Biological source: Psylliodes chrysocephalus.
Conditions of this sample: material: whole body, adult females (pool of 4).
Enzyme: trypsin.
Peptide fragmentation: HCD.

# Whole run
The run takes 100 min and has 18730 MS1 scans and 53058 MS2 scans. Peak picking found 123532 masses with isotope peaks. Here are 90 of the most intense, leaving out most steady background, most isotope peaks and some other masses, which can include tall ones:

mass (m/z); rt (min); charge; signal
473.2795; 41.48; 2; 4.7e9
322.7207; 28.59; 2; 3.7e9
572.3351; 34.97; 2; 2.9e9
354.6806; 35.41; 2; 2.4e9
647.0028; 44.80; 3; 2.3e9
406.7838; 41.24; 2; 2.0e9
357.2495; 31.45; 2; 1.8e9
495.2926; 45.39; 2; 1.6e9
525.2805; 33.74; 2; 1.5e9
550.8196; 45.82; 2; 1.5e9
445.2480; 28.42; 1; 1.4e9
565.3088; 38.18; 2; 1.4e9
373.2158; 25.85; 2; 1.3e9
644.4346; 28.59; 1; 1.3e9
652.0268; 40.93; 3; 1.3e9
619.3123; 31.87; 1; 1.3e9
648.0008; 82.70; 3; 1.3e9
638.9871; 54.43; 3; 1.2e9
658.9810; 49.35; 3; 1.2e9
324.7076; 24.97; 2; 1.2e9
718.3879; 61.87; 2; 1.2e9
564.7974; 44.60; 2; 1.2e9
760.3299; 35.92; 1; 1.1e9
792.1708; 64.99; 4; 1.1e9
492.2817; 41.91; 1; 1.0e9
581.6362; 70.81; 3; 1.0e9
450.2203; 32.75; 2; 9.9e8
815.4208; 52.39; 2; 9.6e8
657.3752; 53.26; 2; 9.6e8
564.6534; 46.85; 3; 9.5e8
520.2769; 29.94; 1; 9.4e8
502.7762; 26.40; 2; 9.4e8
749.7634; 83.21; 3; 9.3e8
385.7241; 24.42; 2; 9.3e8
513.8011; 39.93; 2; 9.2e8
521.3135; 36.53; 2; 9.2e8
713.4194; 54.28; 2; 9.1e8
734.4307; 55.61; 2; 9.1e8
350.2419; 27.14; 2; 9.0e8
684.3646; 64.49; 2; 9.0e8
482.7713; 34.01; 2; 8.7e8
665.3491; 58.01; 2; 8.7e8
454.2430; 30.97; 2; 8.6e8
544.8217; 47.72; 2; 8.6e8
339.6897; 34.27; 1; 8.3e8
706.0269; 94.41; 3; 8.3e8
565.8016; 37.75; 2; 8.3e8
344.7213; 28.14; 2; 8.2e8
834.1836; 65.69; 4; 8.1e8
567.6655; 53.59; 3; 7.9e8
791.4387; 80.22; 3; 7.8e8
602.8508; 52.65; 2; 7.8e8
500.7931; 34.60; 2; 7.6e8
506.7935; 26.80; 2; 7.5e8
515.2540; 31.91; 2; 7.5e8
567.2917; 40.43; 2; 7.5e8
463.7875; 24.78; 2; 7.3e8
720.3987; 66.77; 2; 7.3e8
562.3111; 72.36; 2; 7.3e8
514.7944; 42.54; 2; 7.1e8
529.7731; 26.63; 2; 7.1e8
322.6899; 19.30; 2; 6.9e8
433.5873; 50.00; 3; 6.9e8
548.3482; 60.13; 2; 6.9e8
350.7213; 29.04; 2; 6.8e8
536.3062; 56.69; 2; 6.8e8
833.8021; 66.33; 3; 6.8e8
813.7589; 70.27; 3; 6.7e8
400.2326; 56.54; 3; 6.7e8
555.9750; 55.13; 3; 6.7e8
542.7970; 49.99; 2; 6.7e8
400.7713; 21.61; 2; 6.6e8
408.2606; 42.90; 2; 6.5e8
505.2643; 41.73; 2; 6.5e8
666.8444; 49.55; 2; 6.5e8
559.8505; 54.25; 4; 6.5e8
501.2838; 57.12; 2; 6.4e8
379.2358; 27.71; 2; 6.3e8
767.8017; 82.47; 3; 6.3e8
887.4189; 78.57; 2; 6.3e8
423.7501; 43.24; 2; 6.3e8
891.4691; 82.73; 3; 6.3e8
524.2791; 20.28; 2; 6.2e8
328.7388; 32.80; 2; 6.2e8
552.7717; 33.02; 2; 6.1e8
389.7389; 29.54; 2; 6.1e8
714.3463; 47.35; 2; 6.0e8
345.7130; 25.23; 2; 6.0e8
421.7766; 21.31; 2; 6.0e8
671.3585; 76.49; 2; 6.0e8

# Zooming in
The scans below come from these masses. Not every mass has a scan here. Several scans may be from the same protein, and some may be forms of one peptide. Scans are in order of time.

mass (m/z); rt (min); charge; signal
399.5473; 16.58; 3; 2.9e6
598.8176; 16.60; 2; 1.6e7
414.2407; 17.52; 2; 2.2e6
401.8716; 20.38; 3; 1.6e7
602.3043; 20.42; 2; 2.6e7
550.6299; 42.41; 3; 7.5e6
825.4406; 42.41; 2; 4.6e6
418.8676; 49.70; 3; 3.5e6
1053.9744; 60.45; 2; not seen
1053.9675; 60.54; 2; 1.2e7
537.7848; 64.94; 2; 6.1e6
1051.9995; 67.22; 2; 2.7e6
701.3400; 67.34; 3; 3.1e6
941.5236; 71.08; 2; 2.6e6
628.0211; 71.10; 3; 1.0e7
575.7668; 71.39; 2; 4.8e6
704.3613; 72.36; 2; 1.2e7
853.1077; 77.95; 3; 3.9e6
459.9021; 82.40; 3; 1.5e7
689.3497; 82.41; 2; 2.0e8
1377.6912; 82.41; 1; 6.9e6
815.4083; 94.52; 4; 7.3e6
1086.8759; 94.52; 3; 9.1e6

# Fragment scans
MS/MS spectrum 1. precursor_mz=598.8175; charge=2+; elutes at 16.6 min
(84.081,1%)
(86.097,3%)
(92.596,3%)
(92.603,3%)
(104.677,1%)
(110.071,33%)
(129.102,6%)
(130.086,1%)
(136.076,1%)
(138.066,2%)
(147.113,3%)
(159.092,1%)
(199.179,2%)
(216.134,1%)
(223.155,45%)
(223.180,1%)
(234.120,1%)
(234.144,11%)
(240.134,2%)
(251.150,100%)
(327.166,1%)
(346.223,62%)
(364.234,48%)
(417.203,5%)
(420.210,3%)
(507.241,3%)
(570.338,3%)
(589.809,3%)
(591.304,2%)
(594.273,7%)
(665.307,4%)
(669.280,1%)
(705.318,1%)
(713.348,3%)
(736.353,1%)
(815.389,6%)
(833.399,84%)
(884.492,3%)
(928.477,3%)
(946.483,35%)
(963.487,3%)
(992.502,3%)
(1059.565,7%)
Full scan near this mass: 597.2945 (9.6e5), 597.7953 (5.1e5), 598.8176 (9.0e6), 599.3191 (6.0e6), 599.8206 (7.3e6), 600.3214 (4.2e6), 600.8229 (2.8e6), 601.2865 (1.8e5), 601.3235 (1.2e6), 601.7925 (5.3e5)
Matched peaks:
  251.150 b2
  833.399 y9
  346.223 b3-H2O
  364.234 b3
  223.155 a2
  946.483 y10
  110.071 immonium H
  234.144 y2
  594.273 y6
  1059.565 y11
  815.389 y9-H2O
  129.102 y1-H2O
  417.203 y9++
  665.307 y7
  147.113 y1
  963.487 b10
  507.241 y5
  420.210 y4
  589.809 parent-H2O++
  86.097 immonium L/I
  928.477 y10-H2O
  240.134 internal-PAA
  216.134 y2-H2O
  84.081 immonium K-NH3
  736.353 y8
  130.086 y1-NH3
  327.166 internal-PAAS
Proposed peptide: HLIPAASSGESK - 99%
Protein: 14-3-3 protein epsilon (PSYICH_LOCUS3145, A0A9P0CH04)

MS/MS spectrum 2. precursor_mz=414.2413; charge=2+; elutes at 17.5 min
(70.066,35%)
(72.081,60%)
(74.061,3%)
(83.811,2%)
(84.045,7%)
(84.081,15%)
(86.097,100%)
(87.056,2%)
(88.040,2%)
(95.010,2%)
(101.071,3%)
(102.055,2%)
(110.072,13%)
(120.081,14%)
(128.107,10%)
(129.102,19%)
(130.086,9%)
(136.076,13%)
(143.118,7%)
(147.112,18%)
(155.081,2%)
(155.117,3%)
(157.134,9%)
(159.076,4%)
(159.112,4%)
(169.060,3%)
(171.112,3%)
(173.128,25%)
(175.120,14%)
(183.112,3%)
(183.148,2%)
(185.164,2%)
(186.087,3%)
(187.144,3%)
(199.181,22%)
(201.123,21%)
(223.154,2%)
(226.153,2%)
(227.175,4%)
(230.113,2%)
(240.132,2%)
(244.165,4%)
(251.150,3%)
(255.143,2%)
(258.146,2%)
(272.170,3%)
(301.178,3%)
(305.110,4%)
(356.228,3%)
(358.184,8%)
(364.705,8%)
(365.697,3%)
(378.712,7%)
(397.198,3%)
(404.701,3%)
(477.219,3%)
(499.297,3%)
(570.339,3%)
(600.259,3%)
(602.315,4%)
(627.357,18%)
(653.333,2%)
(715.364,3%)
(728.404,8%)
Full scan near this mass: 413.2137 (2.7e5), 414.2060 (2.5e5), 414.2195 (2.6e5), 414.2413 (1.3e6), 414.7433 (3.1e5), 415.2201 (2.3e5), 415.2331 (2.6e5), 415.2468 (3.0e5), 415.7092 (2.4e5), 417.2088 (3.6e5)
Matched peaks:
  86.097 immonium L/I
  72.081 immonium V
  70.066 immonium P
  173.128 a2
  201.123 b2
  627.357 y6
  175.120 y1
  364.705 y7++
  728.404 y7
  159.076 internal-TG
  272.170 y2
  186.087 internal-AN
  74.061 immonium T
  183.112 b2-H2O
  499.297 y4
  570.339 y5
  255.143 y2-NH3
  240.132 b3-H2O
  230.113 internal-TGA
  87.056 immonium N
  258.146 b3
Proposed peptide: VTGANLPR - 99%
Protein: Stromal interaction molecule homolog (PSYICH_LOCUS3515, A0A9P0G4R9)

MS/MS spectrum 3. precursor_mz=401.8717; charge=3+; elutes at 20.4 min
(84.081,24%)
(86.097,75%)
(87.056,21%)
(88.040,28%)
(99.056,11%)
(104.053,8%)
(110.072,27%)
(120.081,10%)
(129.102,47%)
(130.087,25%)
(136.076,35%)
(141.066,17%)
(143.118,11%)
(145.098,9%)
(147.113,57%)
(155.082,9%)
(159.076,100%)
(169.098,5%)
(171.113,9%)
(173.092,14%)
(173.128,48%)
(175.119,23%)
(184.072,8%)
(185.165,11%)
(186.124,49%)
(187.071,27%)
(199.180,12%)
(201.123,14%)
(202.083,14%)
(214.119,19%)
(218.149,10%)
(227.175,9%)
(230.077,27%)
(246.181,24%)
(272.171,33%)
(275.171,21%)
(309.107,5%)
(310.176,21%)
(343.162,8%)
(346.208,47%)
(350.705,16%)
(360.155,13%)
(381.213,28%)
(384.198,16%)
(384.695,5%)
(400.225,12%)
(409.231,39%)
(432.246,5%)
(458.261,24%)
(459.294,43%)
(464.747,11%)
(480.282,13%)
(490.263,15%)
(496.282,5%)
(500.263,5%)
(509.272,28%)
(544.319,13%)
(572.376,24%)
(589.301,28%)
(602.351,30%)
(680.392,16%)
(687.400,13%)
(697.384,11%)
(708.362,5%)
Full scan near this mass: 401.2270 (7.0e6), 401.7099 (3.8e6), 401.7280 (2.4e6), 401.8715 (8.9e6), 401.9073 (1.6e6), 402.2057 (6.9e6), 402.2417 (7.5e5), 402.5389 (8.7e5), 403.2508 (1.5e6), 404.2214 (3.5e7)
Matched peaks:
  159.076 a2
  86.097 immonium L/I
  147.113 y1
  129.102 y1-H2O
  409.231 y7++
  136.076 immonium Y
  88.040 a1
  509.272 y9++
  381.213 y3
  187.071 b2
  110.072 immonium H
  130.087 y1-NH3
  84.081 immonium K-NH3
  310.176 y2
  680.392 y6
  480.282 y4
  400.225 y7-H2O++
  464.747 y8-H2O++
  500.263 y9-H2O++
Proposed peptide: DAAEHSLVAYK - 99%
Protein: 14-3-3 protein epsilon (PSYICH_LOCUS3145, A0A9P0CH04)

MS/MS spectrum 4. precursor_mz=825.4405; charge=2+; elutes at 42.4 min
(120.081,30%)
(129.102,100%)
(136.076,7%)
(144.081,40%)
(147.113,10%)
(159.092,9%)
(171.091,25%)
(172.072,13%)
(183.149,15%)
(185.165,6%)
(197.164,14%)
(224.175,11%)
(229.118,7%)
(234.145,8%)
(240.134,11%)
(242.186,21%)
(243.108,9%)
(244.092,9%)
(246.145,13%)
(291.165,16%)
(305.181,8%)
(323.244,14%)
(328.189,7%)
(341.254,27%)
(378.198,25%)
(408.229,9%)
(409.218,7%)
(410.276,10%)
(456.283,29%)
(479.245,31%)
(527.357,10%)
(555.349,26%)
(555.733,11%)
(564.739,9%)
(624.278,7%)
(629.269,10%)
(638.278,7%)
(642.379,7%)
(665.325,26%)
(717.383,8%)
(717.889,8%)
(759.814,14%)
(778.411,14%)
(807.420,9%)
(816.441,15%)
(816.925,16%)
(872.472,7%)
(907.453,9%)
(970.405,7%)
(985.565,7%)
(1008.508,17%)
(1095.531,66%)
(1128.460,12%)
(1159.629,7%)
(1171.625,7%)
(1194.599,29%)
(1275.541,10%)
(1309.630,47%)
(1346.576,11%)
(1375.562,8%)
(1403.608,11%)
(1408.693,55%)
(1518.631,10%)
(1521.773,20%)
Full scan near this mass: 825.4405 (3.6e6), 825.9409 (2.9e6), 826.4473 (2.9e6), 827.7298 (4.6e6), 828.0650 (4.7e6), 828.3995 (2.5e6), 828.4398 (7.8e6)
Matched peaks:
  129.102 y1-H2O
  1095.531 y10
  1408.693 y13
  1309.630 y12
  479.245 y5
  456.283 b4
  1194.599 y11
  341.254 b3
  665.325 y6
  555.349 b5
  378.198 y4
  242.186 b2
  1521.773 y14
  1008.508 y9
  816.925 parent-NH3++
  291.165 y3
  816.441 parent-H2O++
  323.244 b3-H2O
  778.411 y7
  224.175 b2-H2O
  147.113 y1
  527.357 a5
  907.453 y8
  159.092 immonium W
  234.145 y2
  872.472 b8
  328.189 internal-LVD
  642.379 b6
  1171.625 b10
  985.565 b9
Proposed peptide: KLVDVSTELWTSGSK - 99%
Protein: C-type lectin domain-containing protein (PSYICH_LOCUS345, A0A9P0G637)

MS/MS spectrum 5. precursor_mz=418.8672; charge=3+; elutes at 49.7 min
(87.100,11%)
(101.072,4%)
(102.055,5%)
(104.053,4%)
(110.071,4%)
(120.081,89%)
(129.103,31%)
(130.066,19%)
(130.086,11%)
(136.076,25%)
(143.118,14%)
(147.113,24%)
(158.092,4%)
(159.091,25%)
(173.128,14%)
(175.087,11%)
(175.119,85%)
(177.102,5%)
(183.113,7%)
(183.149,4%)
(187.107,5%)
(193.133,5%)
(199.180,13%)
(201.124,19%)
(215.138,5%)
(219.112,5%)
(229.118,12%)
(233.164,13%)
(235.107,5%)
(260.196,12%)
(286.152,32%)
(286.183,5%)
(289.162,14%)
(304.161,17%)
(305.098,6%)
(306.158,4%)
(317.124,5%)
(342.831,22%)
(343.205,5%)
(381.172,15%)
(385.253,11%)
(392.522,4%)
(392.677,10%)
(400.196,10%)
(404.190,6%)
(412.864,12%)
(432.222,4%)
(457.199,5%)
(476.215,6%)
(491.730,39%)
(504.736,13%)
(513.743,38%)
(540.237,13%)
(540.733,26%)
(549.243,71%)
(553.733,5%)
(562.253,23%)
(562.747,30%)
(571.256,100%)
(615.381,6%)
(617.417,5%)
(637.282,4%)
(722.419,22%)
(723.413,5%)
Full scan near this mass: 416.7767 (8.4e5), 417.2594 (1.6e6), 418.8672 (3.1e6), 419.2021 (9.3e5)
Matched peaks:
  571.256 y9++
  175.119 y1
  513.743 y8++
  286.152 y2-H2O
  562.747 y9-NH3++
  562.253 y9-H2O++
  342.831 y8+++
  201.124 a2
  304.161 y2
  381.172 y9+++
  504.736 y8-H2O++
  412.864 parent-H2O+++
  229.118 b2
  392.677 y6++
  102.055 immonium E
  457.199 y7++
  158.092 y1-NH3
Proposed peptide: LDLELTVEER plus a calcium ion in place of two protons (+37.947 Da), site not determined - 90%
Protein: 14-3-3 protein epsilon (PSYICH_LOCUS3145, A0A9P0CH04)

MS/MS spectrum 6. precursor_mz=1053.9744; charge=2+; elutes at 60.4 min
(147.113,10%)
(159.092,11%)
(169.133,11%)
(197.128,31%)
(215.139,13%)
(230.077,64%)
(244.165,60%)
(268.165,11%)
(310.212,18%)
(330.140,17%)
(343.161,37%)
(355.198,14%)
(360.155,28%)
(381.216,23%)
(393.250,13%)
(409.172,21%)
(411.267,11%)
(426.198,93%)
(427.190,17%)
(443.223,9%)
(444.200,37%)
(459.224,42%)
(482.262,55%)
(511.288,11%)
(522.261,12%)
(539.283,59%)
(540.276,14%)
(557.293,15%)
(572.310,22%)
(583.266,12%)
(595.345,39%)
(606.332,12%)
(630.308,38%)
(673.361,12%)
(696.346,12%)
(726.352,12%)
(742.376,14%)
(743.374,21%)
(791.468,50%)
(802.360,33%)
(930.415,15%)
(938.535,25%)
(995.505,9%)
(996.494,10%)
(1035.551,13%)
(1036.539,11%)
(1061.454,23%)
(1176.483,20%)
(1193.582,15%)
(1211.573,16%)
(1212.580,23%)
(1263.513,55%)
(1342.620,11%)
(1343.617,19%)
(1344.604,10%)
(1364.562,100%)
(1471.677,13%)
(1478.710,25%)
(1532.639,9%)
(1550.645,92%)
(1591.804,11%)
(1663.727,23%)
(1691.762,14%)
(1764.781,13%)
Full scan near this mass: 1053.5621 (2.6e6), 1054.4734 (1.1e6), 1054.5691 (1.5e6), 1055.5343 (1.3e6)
Matched peaks:
  1364.562 y13
  426.198 b4-H2O
  1550.645 y14
  230.077 b2
  244.165 y2
  539.283 b5-H2O
  1263.513 y12
  630.308 y6
  343.161 b3
  802.360 y8
  1061.454 y10
  1663.727 y15
  743.374 b6
  1176.483 y11
  557.293 b5
  930.415 y9
  355.198 y3-H2O
  1764.781 y16
  726.352 b6-NH3
  159.092 immonium W
  147.113 y1
  1532.639 y14-H2O
Proposed peptide: DNLTLWTSDMQGDGEAEPK - 90%
Protein: 14-3-3 protein epsilon (PSYICH_LOCUS3145, A0A9P0CH04)
Likely also present: ITAEGYQMSEAEVINYMR (2+, m/z 1052.99): b2 215.139, y4 583.266, y5 696.346, y10 1211.573, y11 1342.620

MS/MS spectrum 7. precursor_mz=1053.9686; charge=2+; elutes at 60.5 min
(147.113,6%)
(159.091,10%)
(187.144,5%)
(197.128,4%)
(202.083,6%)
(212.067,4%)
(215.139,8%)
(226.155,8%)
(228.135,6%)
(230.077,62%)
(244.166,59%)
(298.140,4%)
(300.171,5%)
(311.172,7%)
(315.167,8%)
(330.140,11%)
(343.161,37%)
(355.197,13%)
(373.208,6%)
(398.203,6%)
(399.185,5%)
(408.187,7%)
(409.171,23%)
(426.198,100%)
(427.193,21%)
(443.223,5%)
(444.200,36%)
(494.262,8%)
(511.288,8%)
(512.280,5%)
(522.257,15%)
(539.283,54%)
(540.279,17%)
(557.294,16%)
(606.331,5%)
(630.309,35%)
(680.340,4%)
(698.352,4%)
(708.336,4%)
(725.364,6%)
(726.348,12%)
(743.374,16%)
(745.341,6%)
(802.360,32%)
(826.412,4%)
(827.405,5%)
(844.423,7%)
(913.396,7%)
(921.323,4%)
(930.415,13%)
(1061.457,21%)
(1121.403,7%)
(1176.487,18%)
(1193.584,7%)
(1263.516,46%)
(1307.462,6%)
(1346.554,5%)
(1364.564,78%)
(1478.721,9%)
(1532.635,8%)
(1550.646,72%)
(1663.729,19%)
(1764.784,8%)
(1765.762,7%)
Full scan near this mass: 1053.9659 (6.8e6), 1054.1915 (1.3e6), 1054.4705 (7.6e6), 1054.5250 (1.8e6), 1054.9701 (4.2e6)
Same precursor as scan 6 and at about the same time. The peaks in common include scan 6's y9, y10, y11, y12, y13, y14, y15 and y16.
Matched peaks:
  426.198 b4-H2O
  1364.564 y13
  1550.646 y14
  230.077 b2
  244.166 y2
  539.283 b5-H2O
  1263.516 y12
  343.161 b3
  630.309 y6
  802.360 y8
  1061.457 y10
  1663.729 y15
  1176.487 y11
  557.294 b5
  743.374 b6
  930.415 y9
  355.197 y3-H2O
  726.348 b6-NH3
  159.091 immonium W
  215.139 internal-LT
  1532.635 y14-H2O
  315.167 a3
  1764.784 y16
  226.155 y2-H2O
  913.396 y9-NH3
  844.423 b7
  373.208 y3
  228.135 internal-NL
  202.083 a2
  147.113 y1
  725.364 b6-H2O
  745.341 y7
  300.171 internal-LW
  187.144 internal-LT-CO
  1346.554 y13-H2O
  298.140 internal-AEP
  826.412 b7-H2O
  197.128 internal-LT-H2O
  212.067 b2-H2O
Proposed peptide: DNLTLWTSDMQGDGEAEPK - 99%
Protein: 14-3-3 protein epsilon (PSYICH_LOCUS3145, A0A9P0CH04)

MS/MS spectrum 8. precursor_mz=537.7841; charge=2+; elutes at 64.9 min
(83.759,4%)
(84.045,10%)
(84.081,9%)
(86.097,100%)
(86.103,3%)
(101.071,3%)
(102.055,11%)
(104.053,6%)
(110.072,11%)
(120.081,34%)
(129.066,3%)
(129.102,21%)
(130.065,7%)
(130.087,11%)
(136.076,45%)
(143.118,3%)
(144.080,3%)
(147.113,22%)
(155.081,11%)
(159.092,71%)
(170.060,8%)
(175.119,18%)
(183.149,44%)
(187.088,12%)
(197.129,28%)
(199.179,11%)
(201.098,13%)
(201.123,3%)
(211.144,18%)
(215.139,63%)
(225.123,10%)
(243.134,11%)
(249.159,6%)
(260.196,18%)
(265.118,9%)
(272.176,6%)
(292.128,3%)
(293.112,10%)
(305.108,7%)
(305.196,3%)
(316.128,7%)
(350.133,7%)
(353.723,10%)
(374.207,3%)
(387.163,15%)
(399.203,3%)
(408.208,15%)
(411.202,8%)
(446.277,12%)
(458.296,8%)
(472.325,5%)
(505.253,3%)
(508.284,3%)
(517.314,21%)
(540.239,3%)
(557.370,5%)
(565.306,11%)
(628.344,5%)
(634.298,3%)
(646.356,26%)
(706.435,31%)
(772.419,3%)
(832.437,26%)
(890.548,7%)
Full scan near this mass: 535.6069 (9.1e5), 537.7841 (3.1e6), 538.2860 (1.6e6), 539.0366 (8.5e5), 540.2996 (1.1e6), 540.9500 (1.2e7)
Matched peaks:
  86.097 immonium L/I
  159.092 immonium W
  215.139 a2
  832.437 y6
  646.356 y5
  147.113 y1
  517.314 y4
  129.102 y1-H2O
  260.196 y2
  408.208 y6-NH3++
  446.277 y3
  243.134 b2
  102.055 a1
  130.087 y1-NH3
  84.045 immonium E-H2O
  225.123 b2-H2O
  84.081 immonium K-NH3
  411.202 b3-H2O
  316.128 internal-WE
  628.344 y5-H2O
Proposed peptide: ELWEAWLK - 99%
Protein: Stromal interaction molecule homolog (PSYICH_LOCUS3515, A0A9P0G4R9)

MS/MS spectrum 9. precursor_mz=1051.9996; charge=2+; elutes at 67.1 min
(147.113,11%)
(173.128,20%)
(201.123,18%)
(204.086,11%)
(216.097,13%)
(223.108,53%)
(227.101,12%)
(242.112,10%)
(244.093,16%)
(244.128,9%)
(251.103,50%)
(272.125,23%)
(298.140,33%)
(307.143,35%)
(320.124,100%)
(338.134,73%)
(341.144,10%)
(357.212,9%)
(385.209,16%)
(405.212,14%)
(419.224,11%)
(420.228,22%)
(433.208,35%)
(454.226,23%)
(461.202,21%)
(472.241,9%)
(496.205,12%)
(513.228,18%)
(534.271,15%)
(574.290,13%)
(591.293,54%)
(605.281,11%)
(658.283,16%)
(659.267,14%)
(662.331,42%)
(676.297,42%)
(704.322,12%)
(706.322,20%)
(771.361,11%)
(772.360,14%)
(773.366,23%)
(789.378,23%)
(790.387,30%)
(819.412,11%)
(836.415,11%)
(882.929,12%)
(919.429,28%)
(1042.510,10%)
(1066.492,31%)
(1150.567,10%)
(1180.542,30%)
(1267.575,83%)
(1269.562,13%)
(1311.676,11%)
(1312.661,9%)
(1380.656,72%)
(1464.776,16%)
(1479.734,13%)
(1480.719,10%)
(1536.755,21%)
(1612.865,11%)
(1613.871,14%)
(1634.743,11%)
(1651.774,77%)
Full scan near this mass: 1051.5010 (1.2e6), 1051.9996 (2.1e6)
Matched peaks:
  320.124 b3-H2O
  1267.575 y11
  1651.774 y15
  338.134 b3
  1380.656 y12
  591.293 y5
  223.108 a2
  251.103 b2
  662.331 y6
  433.208 b4-H2O
  307.143 y2
  1066.492 y9
  1180.542 y10
  790.387 y7
  919.429 y8
  272.125 internal-N(+0.98)GV
  773.366 y7-NH3
  420.228 y3
  1536.755 y14
  173.128 internal-SI-CO
  201.123 internal-SI
  385.209 internal-IN(+0.98)GV
  534.271 y4
  1479.734 y13
  704.322 b7-H2O
  882.929 y16++
  1634.743 y15-NH3
  147.113 y1
  357.212 internal-GVLS
Proposed peptide: SYSIN(+0.98)GVLSNFEQAGNLC(+57.02)K isolated at M+1 - 90%
Protein: C-type lectin domain-containing protein (PSYICH_LOCUS345, A0A9P0G637)

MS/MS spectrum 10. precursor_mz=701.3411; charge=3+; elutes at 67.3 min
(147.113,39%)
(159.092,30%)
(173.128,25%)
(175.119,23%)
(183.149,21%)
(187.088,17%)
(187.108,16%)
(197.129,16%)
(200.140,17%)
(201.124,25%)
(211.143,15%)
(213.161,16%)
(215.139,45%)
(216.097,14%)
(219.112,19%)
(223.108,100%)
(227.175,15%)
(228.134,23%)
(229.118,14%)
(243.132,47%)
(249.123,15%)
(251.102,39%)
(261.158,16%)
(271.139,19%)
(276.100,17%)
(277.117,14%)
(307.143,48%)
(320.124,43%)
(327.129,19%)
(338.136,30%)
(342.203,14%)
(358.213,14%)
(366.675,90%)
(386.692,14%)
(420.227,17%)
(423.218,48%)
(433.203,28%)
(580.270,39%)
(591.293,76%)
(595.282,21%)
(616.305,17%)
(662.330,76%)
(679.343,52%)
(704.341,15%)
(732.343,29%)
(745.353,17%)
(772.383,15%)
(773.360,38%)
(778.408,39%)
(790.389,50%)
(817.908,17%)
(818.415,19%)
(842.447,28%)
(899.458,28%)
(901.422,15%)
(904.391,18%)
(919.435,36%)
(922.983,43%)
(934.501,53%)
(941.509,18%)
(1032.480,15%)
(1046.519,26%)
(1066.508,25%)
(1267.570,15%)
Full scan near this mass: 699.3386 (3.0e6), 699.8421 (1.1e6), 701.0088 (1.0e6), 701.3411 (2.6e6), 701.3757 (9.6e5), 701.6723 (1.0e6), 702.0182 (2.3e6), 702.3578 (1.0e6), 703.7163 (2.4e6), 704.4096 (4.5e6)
Matched peaks:
  223.108 a2
  662.330 y6
  591.293 y5
  790.389 y7
  307.143 y2
  320.124 b3-H2O
  147.113 y1
  251.102 b2
  773.360 y7-NH3
  919.435 y8
  338.136 b3
  433.203 b4-H2O
  1066.508 y9
  271.139 internal-NGV
  420.227 y3
  1267.570 y11
  901.422 y8-H2O
Proposed peptide: SYSINGVLSNFEQAGNLC(+57.02)K isolated at M+1 - 95%
Protein: C-type lectin domain-containing protein (PSYICH_LOCUS345, A0A9P0G637)

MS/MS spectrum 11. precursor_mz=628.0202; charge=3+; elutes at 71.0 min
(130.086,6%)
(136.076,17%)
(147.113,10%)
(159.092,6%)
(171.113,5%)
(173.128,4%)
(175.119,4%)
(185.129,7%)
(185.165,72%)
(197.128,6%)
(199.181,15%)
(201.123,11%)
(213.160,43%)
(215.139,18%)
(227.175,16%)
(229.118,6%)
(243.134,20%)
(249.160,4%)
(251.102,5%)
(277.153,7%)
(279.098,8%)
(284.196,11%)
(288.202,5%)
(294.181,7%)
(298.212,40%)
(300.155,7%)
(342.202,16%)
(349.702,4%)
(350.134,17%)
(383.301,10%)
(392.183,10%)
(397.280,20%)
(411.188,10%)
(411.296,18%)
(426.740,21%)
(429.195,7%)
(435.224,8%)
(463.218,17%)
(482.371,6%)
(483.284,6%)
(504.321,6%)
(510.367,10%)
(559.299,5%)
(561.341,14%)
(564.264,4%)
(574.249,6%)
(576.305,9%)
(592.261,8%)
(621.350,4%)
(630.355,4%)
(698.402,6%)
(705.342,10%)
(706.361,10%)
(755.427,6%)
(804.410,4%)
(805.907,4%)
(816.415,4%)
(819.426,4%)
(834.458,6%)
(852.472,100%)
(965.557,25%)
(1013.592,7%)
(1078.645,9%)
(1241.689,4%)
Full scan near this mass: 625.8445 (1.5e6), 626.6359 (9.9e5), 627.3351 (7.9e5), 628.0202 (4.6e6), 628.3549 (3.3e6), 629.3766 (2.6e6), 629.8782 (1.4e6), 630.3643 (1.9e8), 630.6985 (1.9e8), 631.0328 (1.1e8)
Matched peaks:
  852.472 y8
  185.165 a2
  213.160 b2
  965.557 y9
  426.740 y8++
  243.134 internal-LE
  215.139 internal-LE-CO
  350.134 internal-ADY
  463.218 internal-LADY
  136.076 immonium Y
  342.202 b3
  227.175 internal-II
  199.181 internal-II-CO
  561.341 y5
  147.113 y1
  392.183 internal-DYI
  1078.645 y10
  279.098 internal-DY
  429.195 internal-ELAD
  300.155 internal-LAD
  294.181 y2
  277.153 y2-NH3
  185.129 internal-LA
  755.427 y7
  483.284 y9++
  698.402 y6
  130.086 y1-NH3
  504.321 y4
  251.102 internal-DY-CO
  559.299 internal-PGHGPI
  804.410 b7
  1241.689 y11
  349.702 y6++
  621.350 y11++
Proposed peptide: VLELADYIIPGHGPIFK - 99%
Protein: Metallo-beta-lactamase domain-containing protein 1 (PSYICH_LOCUS14665, A0A9P0D978)

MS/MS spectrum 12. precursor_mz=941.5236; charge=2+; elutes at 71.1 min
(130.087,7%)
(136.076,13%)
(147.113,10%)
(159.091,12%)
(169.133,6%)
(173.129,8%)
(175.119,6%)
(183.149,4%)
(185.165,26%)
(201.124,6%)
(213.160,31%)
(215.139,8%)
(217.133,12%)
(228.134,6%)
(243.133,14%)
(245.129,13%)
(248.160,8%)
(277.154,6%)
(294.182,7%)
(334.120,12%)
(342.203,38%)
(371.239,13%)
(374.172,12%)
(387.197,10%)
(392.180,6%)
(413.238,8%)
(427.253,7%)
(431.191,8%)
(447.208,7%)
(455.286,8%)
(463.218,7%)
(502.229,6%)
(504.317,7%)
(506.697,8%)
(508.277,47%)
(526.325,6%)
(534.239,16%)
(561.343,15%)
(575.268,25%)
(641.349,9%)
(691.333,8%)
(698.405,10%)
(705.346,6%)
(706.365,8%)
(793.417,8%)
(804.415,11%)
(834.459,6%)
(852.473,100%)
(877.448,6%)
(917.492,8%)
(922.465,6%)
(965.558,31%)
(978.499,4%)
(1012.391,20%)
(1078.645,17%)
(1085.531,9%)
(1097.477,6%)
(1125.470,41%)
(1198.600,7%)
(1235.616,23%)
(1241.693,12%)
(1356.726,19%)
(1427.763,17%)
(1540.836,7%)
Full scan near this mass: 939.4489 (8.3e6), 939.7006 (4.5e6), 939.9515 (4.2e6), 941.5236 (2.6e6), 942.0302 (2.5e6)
Same neutral mass as scan 11, in a different charge state and at about the same time. Shared peaks include scan 11's y2, y4, y5, y6, y8, y9, y10 and y11.
Matched peaks:
  852.473 y8
  342.203 b3
  213.160 b2
  965.558 y9
  185.165 a2
  1356.726 y12
  1078.645 y10
  1427.763 y13
  561.343 y5
  243.133 internal-LE
  136.076 immonium Y
  1241.693 y11
  804.415 b7
  698.405 y6
  147.113 y1
  641.349 b6
  455.286 b4
  215.139 internal-LE-CO
  917.492 b8
  463.218 internal-LADY
  1540.836 y14
  130.087 y1-NH3
  504.317 y4
  294.182 y2
  427.253 internal-LELA
  392.180 internal-DYI
  526.325 b5
  277.154 y2-NH3
Proposed peptide: VLELADYIIPGHGPIFK - 99%
Protein: Metallo-beta-lactamase domain-containing protein 1 (PSYICH_LOCUS14665, A0A9P0D978)
Likely also present: SQQC(+57.02)ADHNAIPFEGALYEWVPYTK (3+, m/z 942.11): y2 248.160, y4 508.277, y7 922.465, b9 1012.391, y8 1085.531, b10 1125.470

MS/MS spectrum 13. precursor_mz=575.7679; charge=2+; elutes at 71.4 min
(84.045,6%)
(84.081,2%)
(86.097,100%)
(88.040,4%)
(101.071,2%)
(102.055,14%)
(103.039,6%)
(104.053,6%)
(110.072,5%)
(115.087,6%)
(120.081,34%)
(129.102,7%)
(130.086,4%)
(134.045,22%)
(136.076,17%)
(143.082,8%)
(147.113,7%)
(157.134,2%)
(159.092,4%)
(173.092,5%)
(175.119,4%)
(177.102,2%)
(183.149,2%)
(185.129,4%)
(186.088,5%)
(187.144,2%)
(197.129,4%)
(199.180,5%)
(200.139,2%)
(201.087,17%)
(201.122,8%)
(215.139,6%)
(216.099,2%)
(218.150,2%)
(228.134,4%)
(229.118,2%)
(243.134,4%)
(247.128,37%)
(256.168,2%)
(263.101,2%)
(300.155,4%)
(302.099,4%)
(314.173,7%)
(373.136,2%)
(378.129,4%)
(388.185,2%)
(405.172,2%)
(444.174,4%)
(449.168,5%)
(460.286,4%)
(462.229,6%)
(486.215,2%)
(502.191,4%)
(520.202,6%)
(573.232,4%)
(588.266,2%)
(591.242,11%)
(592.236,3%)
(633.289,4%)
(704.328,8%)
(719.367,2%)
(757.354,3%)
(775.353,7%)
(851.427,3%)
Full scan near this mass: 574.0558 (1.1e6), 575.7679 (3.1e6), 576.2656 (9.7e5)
Matched peaks:
  86.097 immonium L/I
  247.128 y2
  120.081 immonium F
  134.045 y1
  201.087 internal-AE
  102.055 immonium E
  591.242 b6
  704.328 b7
  143.082 b2
  775.353 b8
  314.173 internal-IAE
  115.087 a2
  215.139 internal-EL-CO
  84.045 immonium E-H2O
  520.202 b5
  173.092 internal-AE-CO
  449.168 internal-AFDD
  502.191 b5-H2O
  88.040 immonium D
  302.099 internal-DDA
  573.232 b6-H2O
  378.129 internal-FDD
  185.129 internal-AI
  300.155 internal-DAI
  243.134 internal-EL
  757.354 b8-H2O
  263.101 internal-FD
  405.172 b4
  229.118 y2-H2O
  256.168 internal-AIA
  157.134 internal-AI-CO
Proposed peptide: AAFDDAIAELD - 99%
Protein: 14-3-3 protein epsilon (PSYICH_LOCUS3145, A0A9P0CH04)

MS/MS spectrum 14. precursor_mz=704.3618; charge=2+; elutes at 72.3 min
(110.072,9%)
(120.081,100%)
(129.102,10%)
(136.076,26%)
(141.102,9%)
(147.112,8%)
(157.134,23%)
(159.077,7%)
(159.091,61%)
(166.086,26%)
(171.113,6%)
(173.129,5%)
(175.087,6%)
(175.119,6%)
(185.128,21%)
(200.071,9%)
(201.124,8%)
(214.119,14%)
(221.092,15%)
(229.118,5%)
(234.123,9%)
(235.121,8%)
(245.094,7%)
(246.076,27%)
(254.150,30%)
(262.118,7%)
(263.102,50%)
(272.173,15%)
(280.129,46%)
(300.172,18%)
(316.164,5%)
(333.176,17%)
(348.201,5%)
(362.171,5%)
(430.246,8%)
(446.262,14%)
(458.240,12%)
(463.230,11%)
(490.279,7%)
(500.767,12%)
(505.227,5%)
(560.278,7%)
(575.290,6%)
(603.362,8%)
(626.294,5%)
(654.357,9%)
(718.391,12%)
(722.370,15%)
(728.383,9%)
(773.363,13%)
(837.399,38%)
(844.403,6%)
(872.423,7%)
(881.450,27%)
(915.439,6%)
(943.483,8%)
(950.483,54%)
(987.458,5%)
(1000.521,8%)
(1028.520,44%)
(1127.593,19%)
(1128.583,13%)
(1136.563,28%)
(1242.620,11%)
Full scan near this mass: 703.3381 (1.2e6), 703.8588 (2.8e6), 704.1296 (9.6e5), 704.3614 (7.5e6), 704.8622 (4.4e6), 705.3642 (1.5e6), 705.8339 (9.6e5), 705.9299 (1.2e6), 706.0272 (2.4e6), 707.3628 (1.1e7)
Matched peaks:
  120.081 immonium F
  159.091 immonium W
  950.483 y8
  837.399 y7
  254.150 b3-H2O
  1136.563 y9
  333.176 y3
  722.370 y6
  446.262 y4
  458.240 b4
  129.102 y1-H2O
  430.246 a4
  147.112 y1
  159.077 b2
  560.278 y9-NH3++
  505.227 internal-LDFE
Proposed peptide: ASLWLDFEIGEK - 99%
Protein: C-type lectin domain-containing protein (PSYICH_LOCUS345, A0A9P0G637)

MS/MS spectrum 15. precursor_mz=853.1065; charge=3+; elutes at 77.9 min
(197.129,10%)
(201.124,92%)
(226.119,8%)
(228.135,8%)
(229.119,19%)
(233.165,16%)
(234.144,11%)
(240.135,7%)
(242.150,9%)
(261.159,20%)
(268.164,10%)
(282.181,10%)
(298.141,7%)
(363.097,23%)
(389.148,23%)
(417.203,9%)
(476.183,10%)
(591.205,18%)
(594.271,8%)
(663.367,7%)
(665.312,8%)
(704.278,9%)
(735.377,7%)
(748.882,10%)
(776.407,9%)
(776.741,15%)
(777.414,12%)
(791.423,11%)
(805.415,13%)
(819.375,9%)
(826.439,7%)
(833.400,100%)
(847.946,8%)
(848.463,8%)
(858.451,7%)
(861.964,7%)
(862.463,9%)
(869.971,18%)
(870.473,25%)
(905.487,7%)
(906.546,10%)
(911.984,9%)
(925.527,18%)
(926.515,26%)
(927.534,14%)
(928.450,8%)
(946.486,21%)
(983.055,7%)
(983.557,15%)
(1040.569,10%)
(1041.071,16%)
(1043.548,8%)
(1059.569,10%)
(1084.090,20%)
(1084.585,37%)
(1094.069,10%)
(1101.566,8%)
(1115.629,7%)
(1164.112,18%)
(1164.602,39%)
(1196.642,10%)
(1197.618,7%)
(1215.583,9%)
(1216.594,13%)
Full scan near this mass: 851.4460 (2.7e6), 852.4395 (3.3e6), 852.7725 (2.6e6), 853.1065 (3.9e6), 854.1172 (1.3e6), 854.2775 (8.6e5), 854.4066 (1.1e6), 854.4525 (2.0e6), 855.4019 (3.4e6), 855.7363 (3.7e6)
Matched peaks:
  833.400 y9
  201.124 a2
  1084.585 y21++ M+1
  926.515 y18++
  870.473 y17++ M+1
  389.148 b3
  363.097 internal-C(+57.02)SD
  946.486 y10
  1084.090 y21++
  229.119 b2
  869.971 y17++
  1164.112 y22++
  591.205 b5
  1041.071 y20++ M+1
  776.741 y22+++ M+1
  983.557 y19++ M+1
  805.415 b14++
  234.144 y2
  1059.569 y11
  282.181 internal-IPA
  1040.569 y20++
  476.183 b4
  748.882 b13++
  1196.642 y12
  417.203 y9++
  862.463 b15++ M+1
  776.407 y22+++
  594.271 y6
  665.312 y7
  861.964 b15++
  240.135 internal-PAA
  983.055 y19++
Proposed peptide: DIC(+57.02)SDILSVLDKHLIPAASSGESK isolated at M+2 - 99%
Protein: 14-3-3 protein epsilon (PSYICH_LOCUS3145, A0A9P0CH04)

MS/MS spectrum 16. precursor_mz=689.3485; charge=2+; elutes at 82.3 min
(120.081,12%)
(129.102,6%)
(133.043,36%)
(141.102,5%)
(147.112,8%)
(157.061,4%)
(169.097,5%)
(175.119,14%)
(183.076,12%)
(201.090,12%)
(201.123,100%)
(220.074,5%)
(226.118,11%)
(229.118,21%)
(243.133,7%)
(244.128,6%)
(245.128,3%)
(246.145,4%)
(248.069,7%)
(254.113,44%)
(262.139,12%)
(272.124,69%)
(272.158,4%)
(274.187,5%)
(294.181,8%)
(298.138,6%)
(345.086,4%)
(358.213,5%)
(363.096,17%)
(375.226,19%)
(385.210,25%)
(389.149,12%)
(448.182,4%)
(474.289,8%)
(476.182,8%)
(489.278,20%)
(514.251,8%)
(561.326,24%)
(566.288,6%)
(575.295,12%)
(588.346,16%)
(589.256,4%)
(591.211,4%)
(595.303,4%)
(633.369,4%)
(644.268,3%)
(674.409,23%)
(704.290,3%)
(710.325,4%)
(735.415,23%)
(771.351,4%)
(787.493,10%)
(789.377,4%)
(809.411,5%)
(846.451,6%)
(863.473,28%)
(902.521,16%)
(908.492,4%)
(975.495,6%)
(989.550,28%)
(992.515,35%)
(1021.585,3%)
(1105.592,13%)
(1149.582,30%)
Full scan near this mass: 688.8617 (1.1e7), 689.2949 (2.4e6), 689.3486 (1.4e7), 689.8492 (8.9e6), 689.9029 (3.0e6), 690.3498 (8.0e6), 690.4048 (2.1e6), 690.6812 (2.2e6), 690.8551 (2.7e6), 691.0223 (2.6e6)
Matched peaks:
  201.123 a2
  133.043 immonium C(cam)
  1149.582 y10
  989.550 y9
  561.326 y5
  674.409 y6
  229.118 b2
  375.226 y3
  363.096 internal-C(+57.02)SD
  902.521 y8
  575.295 y10++
  262.139 y2
  389.149 b3
  787.493 y7
  476.182 b4
  474.289 y4
  147.112 y1
  566.288 y10-H2O++
  129.102 y1-H2O
  244.128 y2-H2O
  345.086 internal-C(+57.02)SD-H2O
  591.211 b5
  704.290 b6
Proposed peptide: DIC(+57.02)SDILSVLDK - 99%
Protein: 14-3-3 protein epsilon (PSYICH_LOCUS3145, A0A9P0CH04)

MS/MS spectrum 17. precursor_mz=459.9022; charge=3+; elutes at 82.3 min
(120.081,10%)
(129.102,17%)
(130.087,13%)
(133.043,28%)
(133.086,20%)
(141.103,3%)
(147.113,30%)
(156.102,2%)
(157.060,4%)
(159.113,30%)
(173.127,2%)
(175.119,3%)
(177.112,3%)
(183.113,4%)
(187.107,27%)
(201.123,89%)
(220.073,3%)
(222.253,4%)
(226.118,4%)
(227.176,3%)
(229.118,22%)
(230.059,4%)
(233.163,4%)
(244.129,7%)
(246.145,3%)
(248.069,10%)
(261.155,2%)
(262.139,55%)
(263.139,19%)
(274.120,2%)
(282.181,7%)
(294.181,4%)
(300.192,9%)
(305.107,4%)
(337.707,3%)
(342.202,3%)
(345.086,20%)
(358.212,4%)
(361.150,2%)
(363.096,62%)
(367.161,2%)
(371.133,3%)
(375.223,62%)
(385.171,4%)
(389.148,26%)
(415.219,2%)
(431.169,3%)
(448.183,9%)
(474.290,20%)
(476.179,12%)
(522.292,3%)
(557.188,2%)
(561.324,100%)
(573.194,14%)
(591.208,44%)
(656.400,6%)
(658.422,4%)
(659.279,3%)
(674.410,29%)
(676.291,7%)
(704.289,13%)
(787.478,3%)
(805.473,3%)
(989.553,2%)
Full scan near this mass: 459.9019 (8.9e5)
Same neutral mass as scan 16, in a different charge state and at about the same time. The peaks in common include scan 16's b6, y1, y2, y3, y4, y5, y6 and y9.
Matched peaks:
  561.324 y5
  201.123 a2
  375.223 y3
  363.096 internal-C(+57.02)SD
  262.139 y2
  591.208 b5
  147.113 y1
  159.113 internal-SV-CO
  674.410 y6
  133.043 immonium C(cam)
  187.107 internal-SV
  389.148 b3
  229.118 b2
  345.086 internal-C(+57.02)SD-H2O
  474.290 y4
  129.102 y1-H2O
  573.194 b5-H2O
  130.087 y1-NH3
  704.289 b6
  476.179 b4
  248.069 internal-C(+57.02)S
  300.192 internal-LSV
  448.183 a4
  244.129 y2-H2O
  282.181 internal-LSV-H2O
  676.291 a6
  656.400 y6-H2O
  230.059 internal-C(+57.02)S-H2O
  220.073 internal-C(+57.02)S-CO
  337.707 y6++
  227.176 internal-IL
  371.133 b3-H2O
  342.202 internal-DIL
  274.120 internal-IC(+57.02)
  989.553 y9
  415.219 internal-SVLD
  361.150 a3
Proposed peptide: DIC(+57.02)SDILSVLDK - 99%
Protein: 14-3-3 protein epsilon (PSYICH_LOCUS3145, A0A9P0CH04)

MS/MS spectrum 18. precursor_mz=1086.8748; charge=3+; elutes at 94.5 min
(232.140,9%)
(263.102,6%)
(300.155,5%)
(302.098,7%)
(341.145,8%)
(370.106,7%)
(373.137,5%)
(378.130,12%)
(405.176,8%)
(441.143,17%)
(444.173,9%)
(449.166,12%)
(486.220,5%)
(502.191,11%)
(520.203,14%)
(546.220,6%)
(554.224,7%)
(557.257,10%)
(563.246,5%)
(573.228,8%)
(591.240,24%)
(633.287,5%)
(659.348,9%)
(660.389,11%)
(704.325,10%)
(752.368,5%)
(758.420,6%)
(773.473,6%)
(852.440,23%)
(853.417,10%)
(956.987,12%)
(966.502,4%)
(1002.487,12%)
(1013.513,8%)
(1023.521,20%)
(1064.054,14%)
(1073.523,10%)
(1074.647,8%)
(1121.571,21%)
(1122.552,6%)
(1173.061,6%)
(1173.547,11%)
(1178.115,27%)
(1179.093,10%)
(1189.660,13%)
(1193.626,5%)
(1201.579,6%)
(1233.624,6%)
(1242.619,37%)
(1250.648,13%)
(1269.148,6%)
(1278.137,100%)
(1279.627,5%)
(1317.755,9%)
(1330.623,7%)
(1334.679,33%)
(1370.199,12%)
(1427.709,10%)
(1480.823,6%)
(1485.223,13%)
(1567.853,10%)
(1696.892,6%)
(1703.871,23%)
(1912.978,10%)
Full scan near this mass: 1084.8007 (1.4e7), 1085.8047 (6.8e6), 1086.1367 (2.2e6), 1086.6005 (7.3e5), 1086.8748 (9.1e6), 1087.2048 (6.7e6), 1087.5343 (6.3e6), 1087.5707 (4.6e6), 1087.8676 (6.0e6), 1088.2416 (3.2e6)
Relative to scan 13, this peptide measures about 2108.08 Da heavier. The peaks in common include that scan's b4, b5, b6 and b7.
Matched peaks:
  1278.137 y22++
  1242.619 y21++
  1334.679 y23++
  1178.115 y20++
  591.240 b6
  1121.571 y19++
  1064.054 y18++
  520.203 b5
  1189.660 y10
  1485.223 y26++
  1370.199 y24++
  956.987 y16++
  378.130 internal-FDD
  449.166 internal-AFDD
  502.191 b5-H2O
  660.389 y5
  1912.978 y16
  704.325 b7
  1427.709 y25++
  1567.853 y13
  1317.755 y11
  1013.513 y17++
  1074.647 y9
  573.228 b6-H2O
  405.176 b4
  302.098 internal-DDA
  773.473 y6
  1696.892 y14
  1269.148 y22-H2O++
  263.102 internal-FD
  1233.624 y21-H2O++
  1480.823 y12
  563.246 a6
  300.155 internal-DAI
Proposed peptide: AAFDDAIAELDTLSEESYKDSTLIMQLLR - 99%
Protein: 14-3-3 protein epsilon (PSYICH_LOCUS3145, A0A9P0CH04)

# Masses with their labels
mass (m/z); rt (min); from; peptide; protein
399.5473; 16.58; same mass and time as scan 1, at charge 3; HLIPAASSGESK; 14-3-3 protein epsilon (A0A9P0CH04)
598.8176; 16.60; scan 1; HLIPAASSGESK; 14-3-3 protein epsilon (A0A9P0CH04)
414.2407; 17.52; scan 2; VTGANLPR; Stromal interaction molecule homolog (A0A9P0G4R9)
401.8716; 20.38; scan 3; DAAEHSLVAYK; 14-3-3 protein epsilon (A0A9P0CH04)
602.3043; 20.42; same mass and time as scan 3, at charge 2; DAAEHSLVAYK; 14-3-3 protein epsilon (A0A9P0CH04)
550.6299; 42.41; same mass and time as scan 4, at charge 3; KLVDVSTELWTSGSK; C-type lectin domain-containing protein (A0A9P0G637)
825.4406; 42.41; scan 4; KLVDVSTELWTSGSK; C-type lectin domain-containing protein (A0A9P0G637)
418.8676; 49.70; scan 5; LDLELTVEER + a calcium ion in place of two protons (+37.947 Da) (site open); 14-3-3 protein epsilon (A0A9P0CH04)
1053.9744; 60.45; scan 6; DNLTLWTSDMQGDGEAEPK; 14-3-3 protein epsilon (A0A9P0CH04)
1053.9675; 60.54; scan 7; DNLTLWTSDMQGDGEAEPK; 14-3-3 protein epsilon (A0A9P0CH04)
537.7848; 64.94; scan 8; ELWEAWLK; Stromal interaction molecule homolog (A0A9P0G4R9)
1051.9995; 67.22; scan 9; SYSIN(+0.98)GVLSNFEQAGNLC(+57.02)K isolated at M+1; C-type lectin domain-containing protein (A0A9P0G637)
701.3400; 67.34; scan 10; SYSINGVLSNFEQAGNLC(+57.02)K isolated at M+1; C-type lectin domain-containing protein (A0A9P0G637)
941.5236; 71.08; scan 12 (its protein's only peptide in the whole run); VLELADYIIPGHGPIFK; Metallo-beta-lactamase domain-containing protein 1 (A0A9P0D978) (rests on one peptide)
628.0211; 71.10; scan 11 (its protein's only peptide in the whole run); VLELADYIIPGHGPIFK; Metallo-beta-lactamase domain-containing protein 1 (A0A9P0D978) (rests on one peptide)
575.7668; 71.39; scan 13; AAFDDAIAELD; 14-3-3 protein epsilon (A0A9P0CH04)
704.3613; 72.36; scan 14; ASLWLDFEIGEK; C-type lectin domain-containing protein (A0A9P0G637)
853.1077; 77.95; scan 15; DIC(+57.02)SDILSVLDKHLIPAASSGESK isolated at M+2; 14-3-3 protein epsilon (A0A9P0CH04)
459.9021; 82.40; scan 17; DIC(+57.02)SDILSVLDK; 14-3-3 protein epsilon (A0A9P0CH04)
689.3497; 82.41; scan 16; DIC(+57.02)SDILSVLDK; 14-3-3 protein epsilon (A0A9P0CH04)
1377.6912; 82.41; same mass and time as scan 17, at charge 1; DIC(+57.02)SDILSVLDK; 14-3-3 protein epsilon (A0A9P0CH04)
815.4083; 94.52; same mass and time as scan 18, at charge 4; AAFDDAIAELDTLSEESYKDSTLIMQLLR; 14-3-3 protein epsilon (A0A9P0CH04)
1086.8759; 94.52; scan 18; AAFDDAIAELDTLSEESYKDSTLIMQLLR; 14-3-3 protein epsilon (A0A9P0CH04)

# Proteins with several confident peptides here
- Scans 1, 3, 5, 6, 7, 13, 15, 16, 17 and 18: 8 peptides of 14-3-3 protein epsilon (PSYICH_LOCUS3145, A0A9P0CH04). These scans cover residues 33-42, 95-118, 143-153 and 197-244 of its 256 residues.
- Scans 2 and 8: 2 peptides of Stromal interaction molecule homolog (PSYICH_LOCUS3515, A0A9P0G4R9). These scans cover residues 130-137 and 170-177 of its 652 residues.
- Scans 4, 9, 10 and 14: 3 peptides of C-type lectin domain-containing protein (PSYICH_LOCUS345, A0A9P0G637). These scans cover residues 25-55 and 79-93 of its 163 residues.